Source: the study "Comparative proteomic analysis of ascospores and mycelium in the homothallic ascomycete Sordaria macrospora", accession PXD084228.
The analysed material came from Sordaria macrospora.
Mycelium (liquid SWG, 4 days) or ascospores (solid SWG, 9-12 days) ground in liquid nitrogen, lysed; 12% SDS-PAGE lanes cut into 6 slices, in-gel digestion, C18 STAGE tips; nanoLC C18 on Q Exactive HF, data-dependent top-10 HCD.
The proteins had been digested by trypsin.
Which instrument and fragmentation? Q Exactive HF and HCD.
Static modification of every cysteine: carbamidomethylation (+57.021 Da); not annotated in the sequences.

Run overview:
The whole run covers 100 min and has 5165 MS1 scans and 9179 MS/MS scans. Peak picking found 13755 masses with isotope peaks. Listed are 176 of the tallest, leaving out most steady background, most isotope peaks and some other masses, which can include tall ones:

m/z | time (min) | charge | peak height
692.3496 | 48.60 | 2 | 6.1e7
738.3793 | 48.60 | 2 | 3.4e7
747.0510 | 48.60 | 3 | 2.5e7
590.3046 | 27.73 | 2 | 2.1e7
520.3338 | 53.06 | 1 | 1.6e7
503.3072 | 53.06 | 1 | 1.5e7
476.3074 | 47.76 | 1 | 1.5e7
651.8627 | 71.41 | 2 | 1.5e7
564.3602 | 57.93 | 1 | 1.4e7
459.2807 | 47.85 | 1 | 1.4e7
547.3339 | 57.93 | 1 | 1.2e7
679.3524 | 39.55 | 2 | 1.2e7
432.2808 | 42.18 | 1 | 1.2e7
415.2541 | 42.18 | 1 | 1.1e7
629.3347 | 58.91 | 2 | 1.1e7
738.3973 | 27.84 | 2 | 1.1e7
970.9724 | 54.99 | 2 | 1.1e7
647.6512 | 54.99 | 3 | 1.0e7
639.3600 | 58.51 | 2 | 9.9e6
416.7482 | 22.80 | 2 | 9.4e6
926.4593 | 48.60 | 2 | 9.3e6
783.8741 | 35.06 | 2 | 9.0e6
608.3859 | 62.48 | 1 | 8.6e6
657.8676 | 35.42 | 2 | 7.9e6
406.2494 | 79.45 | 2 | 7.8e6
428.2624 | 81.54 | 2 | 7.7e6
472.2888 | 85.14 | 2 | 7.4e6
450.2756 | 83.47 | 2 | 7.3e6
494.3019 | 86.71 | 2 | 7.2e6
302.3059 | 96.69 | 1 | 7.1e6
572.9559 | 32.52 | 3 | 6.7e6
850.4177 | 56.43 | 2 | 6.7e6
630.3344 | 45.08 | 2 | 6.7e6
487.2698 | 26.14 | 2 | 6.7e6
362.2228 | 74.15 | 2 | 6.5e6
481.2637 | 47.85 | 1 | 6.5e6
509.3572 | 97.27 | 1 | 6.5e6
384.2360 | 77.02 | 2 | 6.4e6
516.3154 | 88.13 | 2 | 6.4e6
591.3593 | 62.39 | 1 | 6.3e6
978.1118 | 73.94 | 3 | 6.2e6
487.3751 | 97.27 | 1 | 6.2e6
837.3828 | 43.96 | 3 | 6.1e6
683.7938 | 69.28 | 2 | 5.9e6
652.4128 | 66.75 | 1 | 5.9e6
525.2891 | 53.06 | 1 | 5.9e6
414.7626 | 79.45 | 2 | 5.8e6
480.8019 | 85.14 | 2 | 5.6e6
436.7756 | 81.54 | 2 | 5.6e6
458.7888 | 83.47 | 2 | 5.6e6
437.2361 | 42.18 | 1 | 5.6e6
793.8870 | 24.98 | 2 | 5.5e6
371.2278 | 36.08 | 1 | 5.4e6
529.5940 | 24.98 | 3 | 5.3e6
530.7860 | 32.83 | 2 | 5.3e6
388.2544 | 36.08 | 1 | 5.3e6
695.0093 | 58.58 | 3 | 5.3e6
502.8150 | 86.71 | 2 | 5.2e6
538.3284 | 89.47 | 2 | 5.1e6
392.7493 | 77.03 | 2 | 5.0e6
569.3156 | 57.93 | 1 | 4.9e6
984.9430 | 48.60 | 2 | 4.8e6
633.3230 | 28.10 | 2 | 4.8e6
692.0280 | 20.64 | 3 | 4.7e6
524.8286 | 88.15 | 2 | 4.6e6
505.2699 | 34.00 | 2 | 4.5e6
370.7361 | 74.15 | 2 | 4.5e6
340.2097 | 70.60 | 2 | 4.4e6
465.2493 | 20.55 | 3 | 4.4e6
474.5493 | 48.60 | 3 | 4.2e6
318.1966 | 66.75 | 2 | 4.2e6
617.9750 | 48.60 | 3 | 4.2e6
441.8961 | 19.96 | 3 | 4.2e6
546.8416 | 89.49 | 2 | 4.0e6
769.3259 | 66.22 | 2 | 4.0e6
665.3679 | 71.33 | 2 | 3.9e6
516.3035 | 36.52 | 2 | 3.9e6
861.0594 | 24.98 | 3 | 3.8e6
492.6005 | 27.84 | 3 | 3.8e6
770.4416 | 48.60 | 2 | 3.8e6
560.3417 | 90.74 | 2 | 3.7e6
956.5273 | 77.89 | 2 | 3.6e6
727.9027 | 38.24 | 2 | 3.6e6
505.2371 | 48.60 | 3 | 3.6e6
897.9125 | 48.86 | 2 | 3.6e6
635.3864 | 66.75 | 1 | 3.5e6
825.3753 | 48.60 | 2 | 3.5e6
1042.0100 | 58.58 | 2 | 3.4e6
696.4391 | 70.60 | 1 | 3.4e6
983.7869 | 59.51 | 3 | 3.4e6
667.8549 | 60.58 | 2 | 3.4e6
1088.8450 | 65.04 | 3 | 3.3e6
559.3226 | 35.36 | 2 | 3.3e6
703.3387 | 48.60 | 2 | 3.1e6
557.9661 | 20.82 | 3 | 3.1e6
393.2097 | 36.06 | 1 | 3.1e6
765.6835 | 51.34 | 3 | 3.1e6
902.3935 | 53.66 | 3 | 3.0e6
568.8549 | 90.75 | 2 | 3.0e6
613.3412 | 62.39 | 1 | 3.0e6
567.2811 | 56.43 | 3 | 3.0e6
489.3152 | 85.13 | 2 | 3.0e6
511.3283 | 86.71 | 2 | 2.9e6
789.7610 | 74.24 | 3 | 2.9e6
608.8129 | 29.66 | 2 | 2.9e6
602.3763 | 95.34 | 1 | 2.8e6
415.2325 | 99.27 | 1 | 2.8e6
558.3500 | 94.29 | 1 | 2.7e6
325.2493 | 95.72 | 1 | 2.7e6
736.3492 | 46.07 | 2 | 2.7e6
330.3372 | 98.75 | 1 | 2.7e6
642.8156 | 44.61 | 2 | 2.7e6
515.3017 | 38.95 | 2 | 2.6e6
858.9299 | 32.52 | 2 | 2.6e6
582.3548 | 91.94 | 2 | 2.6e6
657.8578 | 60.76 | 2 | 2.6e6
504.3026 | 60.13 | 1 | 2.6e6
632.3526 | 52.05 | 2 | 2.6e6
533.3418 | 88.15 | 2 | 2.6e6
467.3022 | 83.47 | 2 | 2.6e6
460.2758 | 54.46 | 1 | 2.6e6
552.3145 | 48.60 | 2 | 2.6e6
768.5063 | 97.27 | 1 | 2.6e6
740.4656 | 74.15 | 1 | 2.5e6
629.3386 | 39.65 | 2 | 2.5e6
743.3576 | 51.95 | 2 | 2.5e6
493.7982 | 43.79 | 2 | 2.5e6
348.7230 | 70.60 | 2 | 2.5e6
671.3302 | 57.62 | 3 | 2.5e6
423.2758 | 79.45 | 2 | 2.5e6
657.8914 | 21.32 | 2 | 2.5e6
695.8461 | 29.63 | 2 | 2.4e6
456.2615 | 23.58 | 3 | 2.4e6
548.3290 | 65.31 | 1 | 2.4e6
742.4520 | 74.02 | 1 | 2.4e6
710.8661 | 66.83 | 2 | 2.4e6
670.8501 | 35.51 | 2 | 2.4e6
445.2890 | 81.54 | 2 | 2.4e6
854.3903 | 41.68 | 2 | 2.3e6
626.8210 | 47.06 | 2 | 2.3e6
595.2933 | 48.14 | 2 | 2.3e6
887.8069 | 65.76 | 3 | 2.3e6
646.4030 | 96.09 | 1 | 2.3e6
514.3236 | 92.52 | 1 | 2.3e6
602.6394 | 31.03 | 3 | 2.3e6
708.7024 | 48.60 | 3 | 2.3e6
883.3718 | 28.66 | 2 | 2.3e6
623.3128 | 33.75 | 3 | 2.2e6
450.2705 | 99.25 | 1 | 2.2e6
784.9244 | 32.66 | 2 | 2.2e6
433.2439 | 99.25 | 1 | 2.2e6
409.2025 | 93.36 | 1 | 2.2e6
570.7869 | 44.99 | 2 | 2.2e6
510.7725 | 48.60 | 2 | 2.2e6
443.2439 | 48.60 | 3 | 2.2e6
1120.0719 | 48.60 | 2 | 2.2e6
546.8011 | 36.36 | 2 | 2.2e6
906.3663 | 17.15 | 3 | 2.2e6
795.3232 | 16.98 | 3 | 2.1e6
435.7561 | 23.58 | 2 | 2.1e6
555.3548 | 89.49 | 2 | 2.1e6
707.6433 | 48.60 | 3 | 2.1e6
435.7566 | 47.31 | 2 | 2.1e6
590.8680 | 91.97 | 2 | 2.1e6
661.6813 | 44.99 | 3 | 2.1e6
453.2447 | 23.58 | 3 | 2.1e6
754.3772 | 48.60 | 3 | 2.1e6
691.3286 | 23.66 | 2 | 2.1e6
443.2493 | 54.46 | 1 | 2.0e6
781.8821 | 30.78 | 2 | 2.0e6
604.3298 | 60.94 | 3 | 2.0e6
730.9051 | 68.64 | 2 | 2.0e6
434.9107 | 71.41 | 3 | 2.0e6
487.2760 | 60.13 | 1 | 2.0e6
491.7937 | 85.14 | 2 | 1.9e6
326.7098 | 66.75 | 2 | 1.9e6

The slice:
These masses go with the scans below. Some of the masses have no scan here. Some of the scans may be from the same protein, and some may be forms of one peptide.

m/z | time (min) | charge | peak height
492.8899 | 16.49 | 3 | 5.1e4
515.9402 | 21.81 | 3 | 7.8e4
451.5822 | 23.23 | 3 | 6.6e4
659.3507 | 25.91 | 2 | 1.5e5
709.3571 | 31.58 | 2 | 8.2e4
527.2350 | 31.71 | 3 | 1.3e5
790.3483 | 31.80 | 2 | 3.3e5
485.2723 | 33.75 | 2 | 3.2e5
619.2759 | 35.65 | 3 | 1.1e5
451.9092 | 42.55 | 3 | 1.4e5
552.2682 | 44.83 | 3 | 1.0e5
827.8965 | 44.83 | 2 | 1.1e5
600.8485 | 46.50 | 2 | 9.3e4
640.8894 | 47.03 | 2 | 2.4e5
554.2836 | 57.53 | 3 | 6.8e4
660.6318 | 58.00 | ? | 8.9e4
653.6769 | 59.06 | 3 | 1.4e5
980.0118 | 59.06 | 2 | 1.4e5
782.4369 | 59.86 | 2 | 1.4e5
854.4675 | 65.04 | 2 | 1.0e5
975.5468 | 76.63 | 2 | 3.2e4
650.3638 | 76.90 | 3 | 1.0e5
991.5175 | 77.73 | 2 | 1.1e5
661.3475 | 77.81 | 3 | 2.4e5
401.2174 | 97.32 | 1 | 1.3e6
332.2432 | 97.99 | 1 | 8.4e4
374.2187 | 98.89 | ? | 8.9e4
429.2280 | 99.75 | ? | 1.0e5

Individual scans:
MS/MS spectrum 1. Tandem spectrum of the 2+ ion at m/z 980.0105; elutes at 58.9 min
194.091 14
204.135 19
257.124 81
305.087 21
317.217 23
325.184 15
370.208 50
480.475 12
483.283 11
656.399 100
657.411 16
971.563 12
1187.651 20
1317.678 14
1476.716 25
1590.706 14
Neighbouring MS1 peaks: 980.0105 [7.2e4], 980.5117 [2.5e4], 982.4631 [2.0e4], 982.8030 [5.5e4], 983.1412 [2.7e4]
Peak labels: 204.14 (y_2) | 317.22 (y_3) | 656.40 (y_6) | 971.56 (y_9) | 1187.65 (y_11) | 1476.72 (y_13) | 257.12 (b_3) | 370.21 (b_4)
Best match: AGQLLCESETLTPEILGK
Confidence: 90%
From: Pyrimidine-specific carbamoyl phosphate synthase-aspartate carbamoyl transferase (SMACR_00930, A0A8S8ZWV7)

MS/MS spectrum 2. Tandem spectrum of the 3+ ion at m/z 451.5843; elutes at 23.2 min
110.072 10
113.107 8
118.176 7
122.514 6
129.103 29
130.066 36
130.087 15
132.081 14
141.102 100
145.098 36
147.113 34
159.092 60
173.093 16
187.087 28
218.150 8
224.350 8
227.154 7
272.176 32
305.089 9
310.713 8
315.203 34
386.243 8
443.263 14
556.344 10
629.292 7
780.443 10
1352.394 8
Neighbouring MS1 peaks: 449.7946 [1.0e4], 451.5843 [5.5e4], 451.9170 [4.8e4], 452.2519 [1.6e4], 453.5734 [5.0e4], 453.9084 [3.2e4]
Peak labels: 147.11 (y_1) | 218.15 (y_2) | 315.20 (y_3) | 386.24 (y_4) | 443.26 (y_5) | 556.34 (y_6) | 780.44 (y_8) | 129.10 (y_1-H2O) | 130.09 (y_1-NH3) | 272.18 (a_2) | 145.10 (TA-CO internal) | 173.09 (TA internal) | 110.07 (immonium H) | 159.09 (immonium W)
Best match: LWTATSHLGAPAK
Confidence: 99%
From: Uncharacterized protein (SMACR_08187, A0A8S8ZLK3)

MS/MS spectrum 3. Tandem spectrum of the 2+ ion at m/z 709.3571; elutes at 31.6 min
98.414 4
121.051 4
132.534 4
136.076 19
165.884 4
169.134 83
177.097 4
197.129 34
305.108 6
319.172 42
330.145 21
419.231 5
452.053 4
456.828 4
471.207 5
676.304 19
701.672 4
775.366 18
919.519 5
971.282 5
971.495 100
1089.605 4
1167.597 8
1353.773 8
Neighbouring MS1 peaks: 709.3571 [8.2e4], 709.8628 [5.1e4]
Peak labels: 319.17 (y_3) | 676.30 (y_7) | 775.37 (y_8) | 971.50 (y_10) | 1167.60 (y_12) | 330.15 (b_3-H2O) | 169.13 (PV-CO internal) | 197.13 (PV internal) | 136.08 (immonium Y)
Best match: YSPVPVVNAGN(+0.98)GSR
Confidence: 85%
From: Pyrimidine-specific carbamoyl phosphate synthase-aspartate carbamoyl transferase (SMACR_00930, A0A8S8ZWV7)

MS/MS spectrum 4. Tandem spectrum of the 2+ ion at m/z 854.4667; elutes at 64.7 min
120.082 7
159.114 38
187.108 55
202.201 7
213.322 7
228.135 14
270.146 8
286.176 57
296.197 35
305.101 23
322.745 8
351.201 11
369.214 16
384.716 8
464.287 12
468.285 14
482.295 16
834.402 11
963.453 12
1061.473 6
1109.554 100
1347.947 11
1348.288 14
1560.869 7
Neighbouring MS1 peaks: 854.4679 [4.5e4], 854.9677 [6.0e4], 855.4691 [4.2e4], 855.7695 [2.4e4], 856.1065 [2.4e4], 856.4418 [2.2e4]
Peak labels: 1109.55 (y_9) | 187.11 (b_2) | 286.18 (b_3) | 482.30 (b_5-H2O) | 159.11 (a_2) | 120.08 (immonium F)
Best match: SVVITVPPFYTVEEK
Confidence: 60%
From: Uncharacterized protein (SMACR_08187, A0A8S8ZLK3), if the peptide is right

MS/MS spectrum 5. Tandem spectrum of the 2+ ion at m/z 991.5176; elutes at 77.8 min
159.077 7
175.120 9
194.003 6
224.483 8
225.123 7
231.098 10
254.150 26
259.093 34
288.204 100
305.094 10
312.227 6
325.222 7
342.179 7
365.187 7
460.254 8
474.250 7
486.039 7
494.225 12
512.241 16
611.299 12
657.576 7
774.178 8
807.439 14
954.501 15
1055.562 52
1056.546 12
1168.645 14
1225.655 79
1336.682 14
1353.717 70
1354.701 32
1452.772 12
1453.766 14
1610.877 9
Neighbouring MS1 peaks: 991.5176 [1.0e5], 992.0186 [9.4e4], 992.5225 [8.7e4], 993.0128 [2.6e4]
Peak labels: 175.12 (y_1) | 288.20 (y_2) | 460.25 (y_4) | 807.44 (y_7) | 954.50 (y_8) | 1055.56 (y_9) | 1168.65 (y_10) | 1225.66 (y_11) | 1353.72 (y_12) | 1452.77 (y_13) | 1610.88 (y_15) | 259.09 (b_2) | 1336.68 (y_12-NH3) | 512.24 (b_5-H2O) | 611.30 (b_6-H2O) | 231.10 (a_2) | 159.08 (GT internal) | 1453.77 (y_13 iso1)
Best match: EELGTVQGLTFTFVGDLR
Confidence: 99%
From: Pyrimidine-specific carbamoyl phosphate synthase-aspartate carbamoyl transferase (SMACR_00930, A0A8S8ZWV7)

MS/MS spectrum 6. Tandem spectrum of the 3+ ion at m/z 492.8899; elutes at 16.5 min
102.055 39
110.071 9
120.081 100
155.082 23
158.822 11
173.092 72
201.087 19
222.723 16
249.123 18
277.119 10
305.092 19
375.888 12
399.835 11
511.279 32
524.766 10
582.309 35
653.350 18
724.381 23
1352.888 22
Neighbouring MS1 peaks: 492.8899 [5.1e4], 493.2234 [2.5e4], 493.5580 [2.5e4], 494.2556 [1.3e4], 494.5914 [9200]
Peak labels: 511.28 (y_4) | 582.31 (y_5) | 653.35 (y_6) | 724.38 (y_7) | 201.09 (b_2) | 173.09 (a_2) | 249.12 (EF-CO internal) | 277.12 (EF internal) | 102.06 (immonium E) | 110.07 (immonium H) | 120.08 (immonium F)
Best match: AEFEEM(+15.99)AAAHAQR
Confidence: 90%
From: Uncharacterized protein (SMACR_08187, A0A8S8ZLK3)

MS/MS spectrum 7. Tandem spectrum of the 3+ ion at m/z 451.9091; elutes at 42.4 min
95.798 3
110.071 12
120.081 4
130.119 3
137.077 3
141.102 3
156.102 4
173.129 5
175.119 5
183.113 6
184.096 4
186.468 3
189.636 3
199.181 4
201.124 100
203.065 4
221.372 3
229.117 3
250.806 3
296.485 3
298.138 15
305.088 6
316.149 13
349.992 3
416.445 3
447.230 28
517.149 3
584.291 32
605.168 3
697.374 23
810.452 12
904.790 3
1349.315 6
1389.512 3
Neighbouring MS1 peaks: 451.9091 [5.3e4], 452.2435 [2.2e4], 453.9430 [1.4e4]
Peak labels: 175.12 (y_1) | 447.23 (y_5) | 584.29 (y_6) | 697.37 (y_7) | 810.45 (y_8) | 229.12 (b_2) | 201.12 (a_2) | 316.15 (a_3) | 203.07 (DS internal) | 110.07 (immonium H)
Best match: DLDSIILHGGASR
Confidence: 99%
From: Uncharacterized protein (SMACR_08187, A0A8S8ZLK3)

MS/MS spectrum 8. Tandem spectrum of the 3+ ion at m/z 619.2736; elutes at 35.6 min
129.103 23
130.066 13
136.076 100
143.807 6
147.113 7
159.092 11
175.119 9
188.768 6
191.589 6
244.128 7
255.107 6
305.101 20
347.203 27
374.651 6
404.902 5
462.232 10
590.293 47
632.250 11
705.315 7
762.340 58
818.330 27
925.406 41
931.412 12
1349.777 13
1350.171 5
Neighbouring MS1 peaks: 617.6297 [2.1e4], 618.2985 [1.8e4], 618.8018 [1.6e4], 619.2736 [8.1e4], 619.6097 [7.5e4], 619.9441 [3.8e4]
Peak labels: 175.12 (y_1) | 347.20 (y_3) | 462.23 (y_4) | 590.29 (y_6) | 705.32 (y_7) | 762.34 (y_8) | 925.41 (y_9) | 244.13 (b_2) | 632.25 (b_6) | 818.33 (b_7) | 931.41 (b_8) | 136.08 (immonium Y) | 159.09 (immonium W)
Best match: KDDASDWLYGDGADATR
Confidence: 99%
From: Uncharacterized protein (SMACR_08187, A0A8S8ZLK3)

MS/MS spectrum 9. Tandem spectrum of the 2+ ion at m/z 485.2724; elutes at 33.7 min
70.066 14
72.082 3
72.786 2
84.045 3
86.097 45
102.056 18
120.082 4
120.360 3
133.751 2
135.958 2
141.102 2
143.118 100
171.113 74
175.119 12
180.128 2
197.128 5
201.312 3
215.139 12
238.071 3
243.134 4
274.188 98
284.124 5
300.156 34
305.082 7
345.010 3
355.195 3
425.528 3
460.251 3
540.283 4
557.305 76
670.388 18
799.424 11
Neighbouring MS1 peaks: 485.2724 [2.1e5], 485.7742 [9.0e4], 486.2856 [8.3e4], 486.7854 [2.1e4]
Peak labels: 175.12 (y_1) | 274.19 (y_2) | 460.25 (y_4) | 557.31 (y_5) | 670.39 (y_6) | 799.42 (y_7) | 171.11 (b_2) | 300.16 (b_3) | 540.28 (y_5-NH3) | 143.12 (a_2) | 215.14 (LE-CO internal) | 243.13 (LE internal) | 284.12 (PAD internal) | 70.07 (immonium P) | 72.08 (immonium V) | 84.05 (immonium E-H2O) | 86.10 (immonium L/I) | 102.06 (immonium E)
Best match: GLELPADVR
Confidence: 99%
From: Pyrimidine-specific carbamoyl phosphate synthase-aspartate carbamoyl transferase (SMACR_00930, A0A8S8ZWV7)

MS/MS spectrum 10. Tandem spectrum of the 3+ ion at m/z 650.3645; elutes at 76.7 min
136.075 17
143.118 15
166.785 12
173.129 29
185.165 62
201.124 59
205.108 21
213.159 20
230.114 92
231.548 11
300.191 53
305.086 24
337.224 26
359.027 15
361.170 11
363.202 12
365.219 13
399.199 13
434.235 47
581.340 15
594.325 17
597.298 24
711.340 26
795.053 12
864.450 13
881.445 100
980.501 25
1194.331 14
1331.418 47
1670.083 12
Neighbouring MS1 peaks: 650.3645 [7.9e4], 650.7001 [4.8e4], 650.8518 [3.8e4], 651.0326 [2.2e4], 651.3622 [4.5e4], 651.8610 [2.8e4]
Peak labels: 363.20 (y_3) | 434.24 (y_4) | 597.30 (y_5) | 711.34 (y_6) | 881.45 (y_8) | 213.16 (b_2) | 300.19 (b_3) | 185.17 (a_2) | 173.13 (LS-CO internal) | 201.12 (LS internal) | 136.08 (immonium Y)
Best match: VLSLISDGLAVGLNYATSR
Confidence: 90%
From: Uncharacterized protein (SMACR_08187, A0A8S8ZLK3)

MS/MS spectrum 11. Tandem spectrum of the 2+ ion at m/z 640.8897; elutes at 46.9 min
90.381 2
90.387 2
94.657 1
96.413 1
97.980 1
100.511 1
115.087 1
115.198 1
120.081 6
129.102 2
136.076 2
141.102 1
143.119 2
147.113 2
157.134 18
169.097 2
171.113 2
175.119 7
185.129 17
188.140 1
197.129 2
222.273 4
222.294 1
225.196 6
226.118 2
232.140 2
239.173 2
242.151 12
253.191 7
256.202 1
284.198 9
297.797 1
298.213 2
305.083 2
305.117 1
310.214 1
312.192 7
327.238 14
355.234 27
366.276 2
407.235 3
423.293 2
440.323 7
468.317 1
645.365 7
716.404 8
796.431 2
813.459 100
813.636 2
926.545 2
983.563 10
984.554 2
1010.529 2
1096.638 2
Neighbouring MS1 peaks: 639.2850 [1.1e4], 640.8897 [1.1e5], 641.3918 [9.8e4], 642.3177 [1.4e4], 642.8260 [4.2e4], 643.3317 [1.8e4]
Peak labels: 175.12 (y_1) | 645.37 (y_6) | 716.40 (y_7) | 813.46 (y_8) | 407.24 (y_8++) | 926.55 (y_9) | 983.56 (y_10) | 1096.64 (y_11) | 185.13 (b_2) | 298.21 (b_3) | 355.23 (b_4) | 468.32 (b_5) | 796.43 (y_8-NH3) | 157.13 (a_2) | 327.24 (a_4) | 440.32 (a_5) | 141.10 (PA-CO internal) | 143.12 (LG-CO internal) | 169.10 (PA internal) | 171.11 (LG internal) | 226.12 (PAG internal) | 284.20 (ILG internal)
Best match: AILGLPAGSVQVR
Confidence: 99%
From: Uncharacterized protein (SMACR_08187, A0A8S8ZLK3)

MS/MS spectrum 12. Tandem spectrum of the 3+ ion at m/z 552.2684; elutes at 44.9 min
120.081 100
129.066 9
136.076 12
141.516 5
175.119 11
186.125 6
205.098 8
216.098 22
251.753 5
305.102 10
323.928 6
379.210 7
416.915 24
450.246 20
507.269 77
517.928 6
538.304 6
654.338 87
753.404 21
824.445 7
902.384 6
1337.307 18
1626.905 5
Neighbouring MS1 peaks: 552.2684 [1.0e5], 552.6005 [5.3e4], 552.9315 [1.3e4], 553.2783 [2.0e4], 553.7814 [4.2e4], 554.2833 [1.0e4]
Peak labels: 175.12 (y_1) | 379.21 (y_3) | 450.25 (y_4) | 507.27 (y_5) | 654.34 (y_6) | 753.40 (y_7) | 824.45 (y_8) | 216.10 (b_2) | 902.38 (b_9) | 129.07 (GA internal) | 205.10 (FG internal) | 120.08 (immonium F)
Best match: TNVNSDEAAVFGAGFR
Confidence: 99%
From: Uncharacterized protein (SMACR_08187, A0A8S8ZLK3)

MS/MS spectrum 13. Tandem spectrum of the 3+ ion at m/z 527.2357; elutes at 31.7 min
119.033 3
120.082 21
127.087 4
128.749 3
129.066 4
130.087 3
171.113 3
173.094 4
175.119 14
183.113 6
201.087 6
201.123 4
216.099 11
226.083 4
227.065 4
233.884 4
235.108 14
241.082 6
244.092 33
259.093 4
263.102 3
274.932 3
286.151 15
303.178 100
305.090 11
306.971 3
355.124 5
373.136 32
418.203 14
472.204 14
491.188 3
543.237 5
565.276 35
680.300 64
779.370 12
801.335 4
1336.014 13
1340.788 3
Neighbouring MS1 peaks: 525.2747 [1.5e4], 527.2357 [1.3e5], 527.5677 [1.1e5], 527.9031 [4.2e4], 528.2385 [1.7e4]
Peak labels: 175.12 (y_1) | 303.18 (y_2) | 418.20 (y_3) | 565.28 (y_4) | 680.30 (y_5) | 779.37 (y_6) | 244.09 (b_2) | 373.14 (b_3) | 472.20 (b_4) | 543.24 (b_5) | 801.34 (b_7) | 286.15 (y_2-NH3) | 226.08 (b_2-H2O) | 227.07 (b_2-NH3) | 355.12 (b_3-H2O) | 216.10 (a_2) | 171.11 (VA internal) | 173.09 (AE-CO internal) | 201.09 (AE internal) | 235.11 (DF-CO internal) | 241.08 (EE-H2O internal) | 259.09 (EE internal) | 263.10 (DF internal) | 120.08 (immonium F)
Best match: NEEVAEEVDFDQR
Confidence: 99%
From: Pyrimidine-specific carbamoyl phosphate synthase-aspartate carbamoyl transferase (SMACR_00930, A0A8S8ZWV7)

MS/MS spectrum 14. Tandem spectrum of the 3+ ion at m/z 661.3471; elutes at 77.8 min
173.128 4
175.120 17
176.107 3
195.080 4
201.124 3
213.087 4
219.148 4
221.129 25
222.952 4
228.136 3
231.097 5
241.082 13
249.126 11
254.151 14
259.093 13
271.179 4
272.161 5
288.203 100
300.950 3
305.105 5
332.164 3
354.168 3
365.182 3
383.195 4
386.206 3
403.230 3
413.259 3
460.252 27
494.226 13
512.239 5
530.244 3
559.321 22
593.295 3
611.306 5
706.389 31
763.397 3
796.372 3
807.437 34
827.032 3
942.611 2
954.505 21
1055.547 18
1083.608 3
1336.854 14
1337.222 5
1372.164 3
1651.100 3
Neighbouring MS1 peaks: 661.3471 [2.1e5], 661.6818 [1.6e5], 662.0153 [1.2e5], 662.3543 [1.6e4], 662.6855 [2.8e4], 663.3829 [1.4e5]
The same neutral mass as scan 5, in a different charge state and at about the same time. The peaks in common include that scan's b_2, y_1, y_2, y_4, y_7, y_8 and y_9.
Peak labels: 175.12 (y_1) | 288.20 (y_2) | 403.23 (y_3) | 460.25 (y_4) | 559.32 (y_5) | 706.39 (y_6) | 807.44 (y_7) | 954.51 (y_8) | 1055.55 (y_9) | 259.09 (b_2) | 530.24 (b_5) | 271.18 (y_2-NH3) | 386.21 (y_3-NH3) | 241.08 (b_2-H2O) | 354.17 (b_3-H2O) | 512.24 (b_5-H2O) | 611.31 (b_6-H2O) | 231.10 (a_2) | 173.13 (TV-CO internal) | 201.12 (TV internal) | 221.13 (TF-CO internal) | 228.14 (VQ internal) | 249.13 (TF internal) | 254.15 (LGT-H2O internal) | 272.16 (LGT internal)
Best match: EELGTVQGLTFTFVGDLR
Confidence: 99%
From: Pyrimidine-specific carbamoyl phosphate synthase-aspartate carbamoyl transferase (SMACR_00930, A0A8S8ZWV7)

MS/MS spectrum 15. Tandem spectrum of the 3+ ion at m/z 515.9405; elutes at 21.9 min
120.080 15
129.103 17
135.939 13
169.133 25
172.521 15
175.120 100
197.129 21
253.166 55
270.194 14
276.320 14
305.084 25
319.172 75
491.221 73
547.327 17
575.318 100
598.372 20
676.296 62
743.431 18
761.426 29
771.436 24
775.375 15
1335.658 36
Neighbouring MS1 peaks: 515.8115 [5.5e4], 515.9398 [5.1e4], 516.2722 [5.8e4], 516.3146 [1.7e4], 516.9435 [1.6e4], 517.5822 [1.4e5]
Compared with scan 3, the neutral mass is about 128.10 Da heavier. Shared peaks include that scan's y_3, y_7 and y_8.
Peak labels: 175.12 (y_1) | 319.17 (y_3) | 491.22 (y_5) | 676.30 (y_7) | 775.38 (y_8) | 575.32 (b_5) | 771.44 (b_7) | 547.33 (a_5) | 169.13 (PV-CO internal) | 197.13 (PV internal)
Best match: KYSPVPVVNAGN(+0.98)GSR
Confidence: 90%
From: Pyrimidine-specific carbamoyl phosphate synthase-aspartate carbamoyl transferase (SMACR_00930, A0A8S8ZWV7)

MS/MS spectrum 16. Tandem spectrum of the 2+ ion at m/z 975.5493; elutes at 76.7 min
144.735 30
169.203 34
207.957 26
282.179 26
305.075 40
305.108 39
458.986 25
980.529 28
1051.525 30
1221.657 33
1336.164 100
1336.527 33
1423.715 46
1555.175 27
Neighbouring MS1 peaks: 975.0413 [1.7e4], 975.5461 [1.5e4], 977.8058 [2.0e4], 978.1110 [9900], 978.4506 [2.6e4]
Peak labels: 980.53 (y_9) | 1221.66 (y_12) | 1423.72 (y_14) | 282.18 (b_3-H2O)
Best match: VLSLISDGLAVGLNYATSR via the M+1 peak
Confidence: 60%
From: Uncharacterized protein (SMACR_08187, A0A8S8ZLK3), if the peptide is right

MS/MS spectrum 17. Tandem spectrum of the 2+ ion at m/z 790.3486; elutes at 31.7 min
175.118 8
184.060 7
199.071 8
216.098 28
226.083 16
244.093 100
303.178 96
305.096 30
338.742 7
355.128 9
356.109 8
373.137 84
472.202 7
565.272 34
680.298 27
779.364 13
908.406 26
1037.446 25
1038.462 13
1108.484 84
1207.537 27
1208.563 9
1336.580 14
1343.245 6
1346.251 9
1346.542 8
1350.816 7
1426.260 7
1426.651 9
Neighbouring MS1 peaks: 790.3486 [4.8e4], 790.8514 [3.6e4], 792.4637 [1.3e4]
The same neutral mass as scan 13, at another charge and at about the same time. Shared peaks include that scan's b_2, b_3, b_4, y_1, y_2, y_4, y_5 and y_6.
Peak labels: 175.12 (y_1) | 303.18 (y_2) | 565.27 (y_4) | 680.30 (y_5) | 779.36 (y_6) | 908.41 (y_7) | 1037.45 (y_8) | 1108.48 (y_9) | 1207.54 (y_10) | 1336.58 (y_11) | 244.09 (b_2) | 373.14 (b_3) | 472.20 (b_4) | 226.08 (b_2-H2O) | 355.13 (b_3-H2O) | 356.11 (b_3-NH3) | 216.10 (a_2)
Best match: NEEVAEEVDFDQR
Confidence: 99%
From: Pyrimidine-specific carbamoyl phosphate synthase-aspartate carbamoyl transferase (SMACR_00930, A0A8S8ZWV7)

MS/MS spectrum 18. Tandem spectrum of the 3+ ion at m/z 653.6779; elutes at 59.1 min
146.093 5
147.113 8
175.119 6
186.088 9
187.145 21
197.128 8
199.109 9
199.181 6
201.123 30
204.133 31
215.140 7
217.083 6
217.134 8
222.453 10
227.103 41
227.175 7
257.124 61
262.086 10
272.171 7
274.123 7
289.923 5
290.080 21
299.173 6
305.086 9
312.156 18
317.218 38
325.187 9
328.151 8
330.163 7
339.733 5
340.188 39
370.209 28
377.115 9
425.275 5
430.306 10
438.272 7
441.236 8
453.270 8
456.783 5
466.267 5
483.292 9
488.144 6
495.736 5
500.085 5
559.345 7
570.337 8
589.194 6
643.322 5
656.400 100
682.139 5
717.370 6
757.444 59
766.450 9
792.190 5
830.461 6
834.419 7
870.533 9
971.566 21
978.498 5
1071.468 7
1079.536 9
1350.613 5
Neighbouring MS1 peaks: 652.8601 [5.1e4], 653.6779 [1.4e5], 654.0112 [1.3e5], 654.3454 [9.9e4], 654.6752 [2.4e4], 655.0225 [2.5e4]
Same neutral mass as scan 1, at another charge and at about the same time. Recurring here: that scan's b_3, b_4, y_2, y_3, y_6 and y_9.
Peak labels: 147.11 (y_1) | 204.13 (y_2) | 317.22 (y_3) | 430.31 (y_4) | 559.35 (y_5) | 656.40 (y_6) | 757.44 (y_7) | 870.53 (y_8) | 971.57 (y_9) | 257.12 (b_3) | 370.21 (b_4) | 483.29 (b_5) | 643.32 (b_6) | 466.27 (b_5-NH3) | 1071.47 (b_10-H2O) | 186.09 (GQ internal) | 187.15 (TL-CO internal) | 197.13 (TL-H2O internal) | 199.11 (TP internal) | 199.18 (LL-CO internal) | 215.14 (TL internal) | 217.08 (ES internal) | 227.10 (PE internal) | 227.18 (LL internal) | 262.09 (CE-CO internal) | 274.12 (LC internal) | 290.08 (CE internal) | 299.17 (GQL internal) | 328.15 (TPE internal) | 340.19 (PEI internal) | 377.12 (CES internal) | 441.24 (LTPE internal) | 453.27 (PEIL internal)
Best match: AGQLLCESETLTPEILGK
Confidence: 99%
From: Pyrimidine-specific carbamoyl phosphate synthase-aspartate carbamoyl transferase (SMACR_00930, A0A8S8ZWV7)

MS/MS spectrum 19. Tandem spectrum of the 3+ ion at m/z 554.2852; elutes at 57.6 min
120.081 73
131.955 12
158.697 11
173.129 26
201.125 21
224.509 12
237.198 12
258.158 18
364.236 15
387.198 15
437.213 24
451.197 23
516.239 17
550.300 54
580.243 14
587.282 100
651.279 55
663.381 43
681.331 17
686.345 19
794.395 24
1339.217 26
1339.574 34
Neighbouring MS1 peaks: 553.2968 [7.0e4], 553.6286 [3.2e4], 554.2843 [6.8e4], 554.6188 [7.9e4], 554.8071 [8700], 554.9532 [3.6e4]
Peak labels: 451.20 (y_3) | 580.24 (y_4) | 651.28 (y_5) | 437.21 (b_4) | 550.30 (b_5) | 663.38 (b_6) | 258.16 (y_2-CH4SO) | 387.20 (y_3-CH4SO) | 516.24 (y_4-CH4SO) | 587.28 (y_5-CH4SO) | 686.35 (y_6-CH4SO) | 173.13 (TV-CO internal) | 201.13 (TV internal) | 364.24 (LHL internal) | 120.08 (immonium F)
Best match: ADLHLLFTVAEEM(+15.99)R
Confidence: 90%
From: Pyrimidine-specific carbamoyl phosphate synthase-aspartate carbamoyl transferase (SMACR_00930, A0A8S8ZWV7)

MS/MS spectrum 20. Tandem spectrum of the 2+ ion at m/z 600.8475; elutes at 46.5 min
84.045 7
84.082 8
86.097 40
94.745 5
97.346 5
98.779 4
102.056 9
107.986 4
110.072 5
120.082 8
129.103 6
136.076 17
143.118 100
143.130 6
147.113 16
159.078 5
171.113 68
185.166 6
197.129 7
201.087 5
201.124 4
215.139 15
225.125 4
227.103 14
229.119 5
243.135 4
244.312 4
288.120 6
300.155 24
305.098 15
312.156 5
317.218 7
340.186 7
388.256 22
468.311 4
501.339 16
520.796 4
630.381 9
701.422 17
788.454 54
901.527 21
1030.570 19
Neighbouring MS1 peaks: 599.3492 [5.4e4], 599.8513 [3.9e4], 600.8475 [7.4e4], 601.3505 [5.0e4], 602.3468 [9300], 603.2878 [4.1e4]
Peak labels: 147.11 (y_1) | 317.22 (y_3) | 388.26 (y_4) | 501.34 (y_5) | 630.38 (y_6) | 701.42 (y_7) | 788.45 (y_8) | 901.53 (y_9) | 1030.57 (y_10) | 171.11 (b_2) | 300.16 (b_3) | 129.10 (y_1-H2O) | 143.12 (a_2) | 159.08 (SA internal) | 201.09 (AE internal) | 201.12 (LS internal) | 215.14 (EL-CO internal) | 225.13 (EL-H2O internal) | 229.12 (VE internal) | 243.14 (EL internal) | 288.12 (SAE internal) | 84.05 (immonium E-H2O) | 84.08 (immonium K-NH3) | 86.10 (immonium L/I) | 102.06 (immonium E)
Best match: AVELSAELAGLK
Confidence: 99%
From: Uncharacterized protein (SMACR_08187, A0A8S8ZLK3)

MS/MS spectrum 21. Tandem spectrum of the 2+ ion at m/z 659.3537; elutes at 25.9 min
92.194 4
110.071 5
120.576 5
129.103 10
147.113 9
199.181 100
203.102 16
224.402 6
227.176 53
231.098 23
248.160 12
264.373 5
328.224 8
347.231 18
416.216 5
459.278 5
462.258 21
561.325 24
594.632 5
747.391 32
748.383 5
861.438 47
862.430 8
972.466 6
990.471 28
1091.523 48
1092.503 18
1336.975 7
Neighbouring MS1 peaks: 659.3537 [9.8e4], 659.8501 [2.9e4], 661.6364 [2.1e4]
Peak labels: 147.11 (y_1) | 248.16 (y_2) | 347.23 (y_3) | 462.26 (y_4) | 561.33 (y_5) | 747.39 (y_7) | 861.44 (y_8) | 990.47 (y_9) | 1091.52 (y_10) | 227.18 (b_2) | 328.22 (b_3) | 129.10 (y_1-H2O) | 972.47 (y_9-H2O) | 199.18 (a_2) | 203.10 (TE-CO internal) | 231.10 (TE internal)
Best match: LLTENGEVDVTK
Confidence: 99%
From: Uncharacterized protein (SMACR_08187, A0A8S8ZLK3)

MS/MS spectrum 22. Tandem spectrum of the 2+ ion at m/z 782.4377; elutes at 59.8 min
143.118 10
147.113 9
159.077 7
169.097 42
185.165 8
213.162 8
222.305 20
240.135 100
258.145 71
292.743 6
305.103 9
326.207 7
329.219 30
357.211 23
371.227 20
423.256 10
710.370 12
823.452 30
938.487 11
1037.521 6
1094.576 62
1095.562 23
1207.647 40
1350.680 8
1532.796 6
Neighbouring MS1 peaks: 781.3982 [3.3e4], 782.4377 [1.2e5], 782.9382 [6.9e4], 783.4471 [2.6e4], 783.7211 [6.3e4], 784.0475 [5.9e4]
Peak labels: 147.11 (y_1) | 423.26 (y_3) | 710.37 (y_6) | 823.45 (y_7) | 938.49 (y_8) | 1094.58 (y_10) | 1207.65 (y_11) | 258.15 (b_3) | 357.21 (b_4) | 169.10 (b_2-H2O) | 240.14 (b_3-H2O) | 329.22 (a_4) | 159.08 (SA internal) | 371.23 (SAVL internal)
Best match: VSAVLGVDLGTEYIK
Confidence: 99%
From: Uncharacterized protein (SMACR_08187, A0A8S8ZLK3)

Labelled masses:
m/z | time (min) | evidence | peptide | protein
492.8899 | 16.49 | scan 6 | AEFEEM(+15.99)AAAHAQR | Uncharacterized protein (A0A8S8ZLK3)
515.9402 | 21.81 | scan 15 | KYSPVPVVNAGN(+0.98)GSR | Pyrimidine-specific carbamoyl phosphate synthase-aspartate carbamoyl transferase (A0A8S8ZWV7)
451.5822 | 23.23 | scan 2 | LWTATSHLGAPAK | Uncharacterized protein (A0A8S8ZLK3)
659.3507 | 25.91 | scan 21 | LLTENGEVDVTK | Uncharacterized protein (A0A8S8ZLK3)
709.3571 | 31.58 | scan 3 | YSPVPVVNAGN(+0.98)GSR | Pyrimidine-specific carbamoyl phosphate synthase-aspartate carbamoyl transferase (A0A8S8ZWV7)
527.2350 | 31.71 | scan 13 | NEEVAEEVDFDQR | Pyrimidine-specific carbamoyl phosphate synthase-aspartate carbamoyl transferase (A0A8S8ZWV7)
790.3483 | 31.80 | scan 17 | NEEVAEEVDFDQR | Pyrimidine-specific carbamoyl phosphate synthase-aspartate carbamoyl transferase (A0A8S8ZWV7)
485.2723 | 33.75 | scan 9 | GLELPADVR | Pyrimidine-specific carbamoyl phosphate synthase-aspartate carbamoyl transferase (A0A8S8ZWV7)
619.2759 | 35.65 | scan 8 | KDDASDWLYGDGADATR | Uncharacterized protein (A0A8S8ZLK3)
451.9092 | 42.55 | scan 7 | DLDSIILHGGASR | Uncharacterized protein (A0A8S8ZLK3)
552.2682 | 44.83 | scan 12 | TNVNSDEAAVFGAGFR | Uncharacterized protein (A0A8S8ZLK3)
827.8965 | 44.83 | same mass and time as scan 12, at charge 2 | TNVNSDEAAVFGAGFR | Uncharacterized protein (A0A8S8ZLK3)
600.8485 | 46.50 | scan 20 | AVELSAELAGLK | Uncharacterized protein (A0A8S8ZLK3)
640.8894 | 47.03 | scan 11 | AILGLPAGSVQVR | Uncharacterized protein (A0A8S8ZLK3)
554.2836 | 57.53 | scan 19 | ADLHLLFTVAEEM(+15.99)R | Pyrimidine-specific carbamoyl phosphate synthase-aspartate carbamoyl transferase (A0A8S8ZWV7)
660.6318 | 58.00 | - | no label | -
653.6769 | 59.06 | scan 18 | AGQLLCESETLTPEILGK | Pyrimidine-specific carbamoyl phosphate synthase-aspartate carbamoyl transferase (A0A8S8ZWV7)
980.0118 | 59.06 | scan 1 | AGQLLCESETLTPEILGK | Pyrimidine-specific carbamoyl phosphate synthase-aspartate carbamoyl transferase (A0A8S8ZWV7)
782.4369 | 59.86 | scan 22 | VSAVLGVDLGTEYIK | Uncharacterized protein (A0A8S8ZLK3)
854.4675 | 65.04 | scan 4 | SVVITVPPFYTVEEK (uncertain) | Uncharacterized protein (A0A8S8ZLK3), if the peptide is right
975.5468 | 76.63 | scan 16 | VLSLISDGLAVGLNYATSR via the M+1 peak (uncertain) | Uncharacterized protein (A0A8S8ZLK3), if the peptide is right
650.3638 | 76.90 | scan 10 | VLSLISDGLAVGLNYATSR | Uncharacterized protein (A0A8S8ZLK3)
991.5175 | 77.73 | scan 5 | EELGTVQGLTFTFVGDLR | Pyrimidine-specific carbamoyl phosphate synthase-aspartate carbamoyl transferase (A0A8S8ZWV7)
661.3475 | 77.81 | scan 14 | EELGTVQGLTFTFVGDLR | Pyrimidine-specific carbamoyl phosphate synthase-aspartate carbamoyl transferase (A0A8S8ZWV7)
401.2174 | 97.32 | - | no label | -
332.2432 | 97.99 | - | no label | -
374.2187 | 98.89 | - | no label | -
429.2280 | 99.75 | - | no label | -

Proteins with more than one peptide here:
- Scans 1, 3, 5, 9, 13, 14, 15, 17, 18 and 19: 7 peptides of Pyrimidine-specific carbamoyl phosphate synthase-aspartate carbamoyl transferase (SMACR_00930, A0A8S8ZWV7). These scans cover residues 1541-1554, 1642-1656, 1671-1688, 1715-1723, 1729-1746 and 1796-1808 of its 1832 residues.
- Scans 2, 6, 7, 8, 10, 11, 12, 20, 21 and 22: 10 peptides of Uncharacterized protein (SMACR_08187, A0A8S8ZLK3). These scans cover residues 27-41, 107-119, 199-229, 369-381, 399-411, 431-446, 485-497, 557-568 and 725-741 of its 1004 residues. Scans 4 and 16 may belong here too.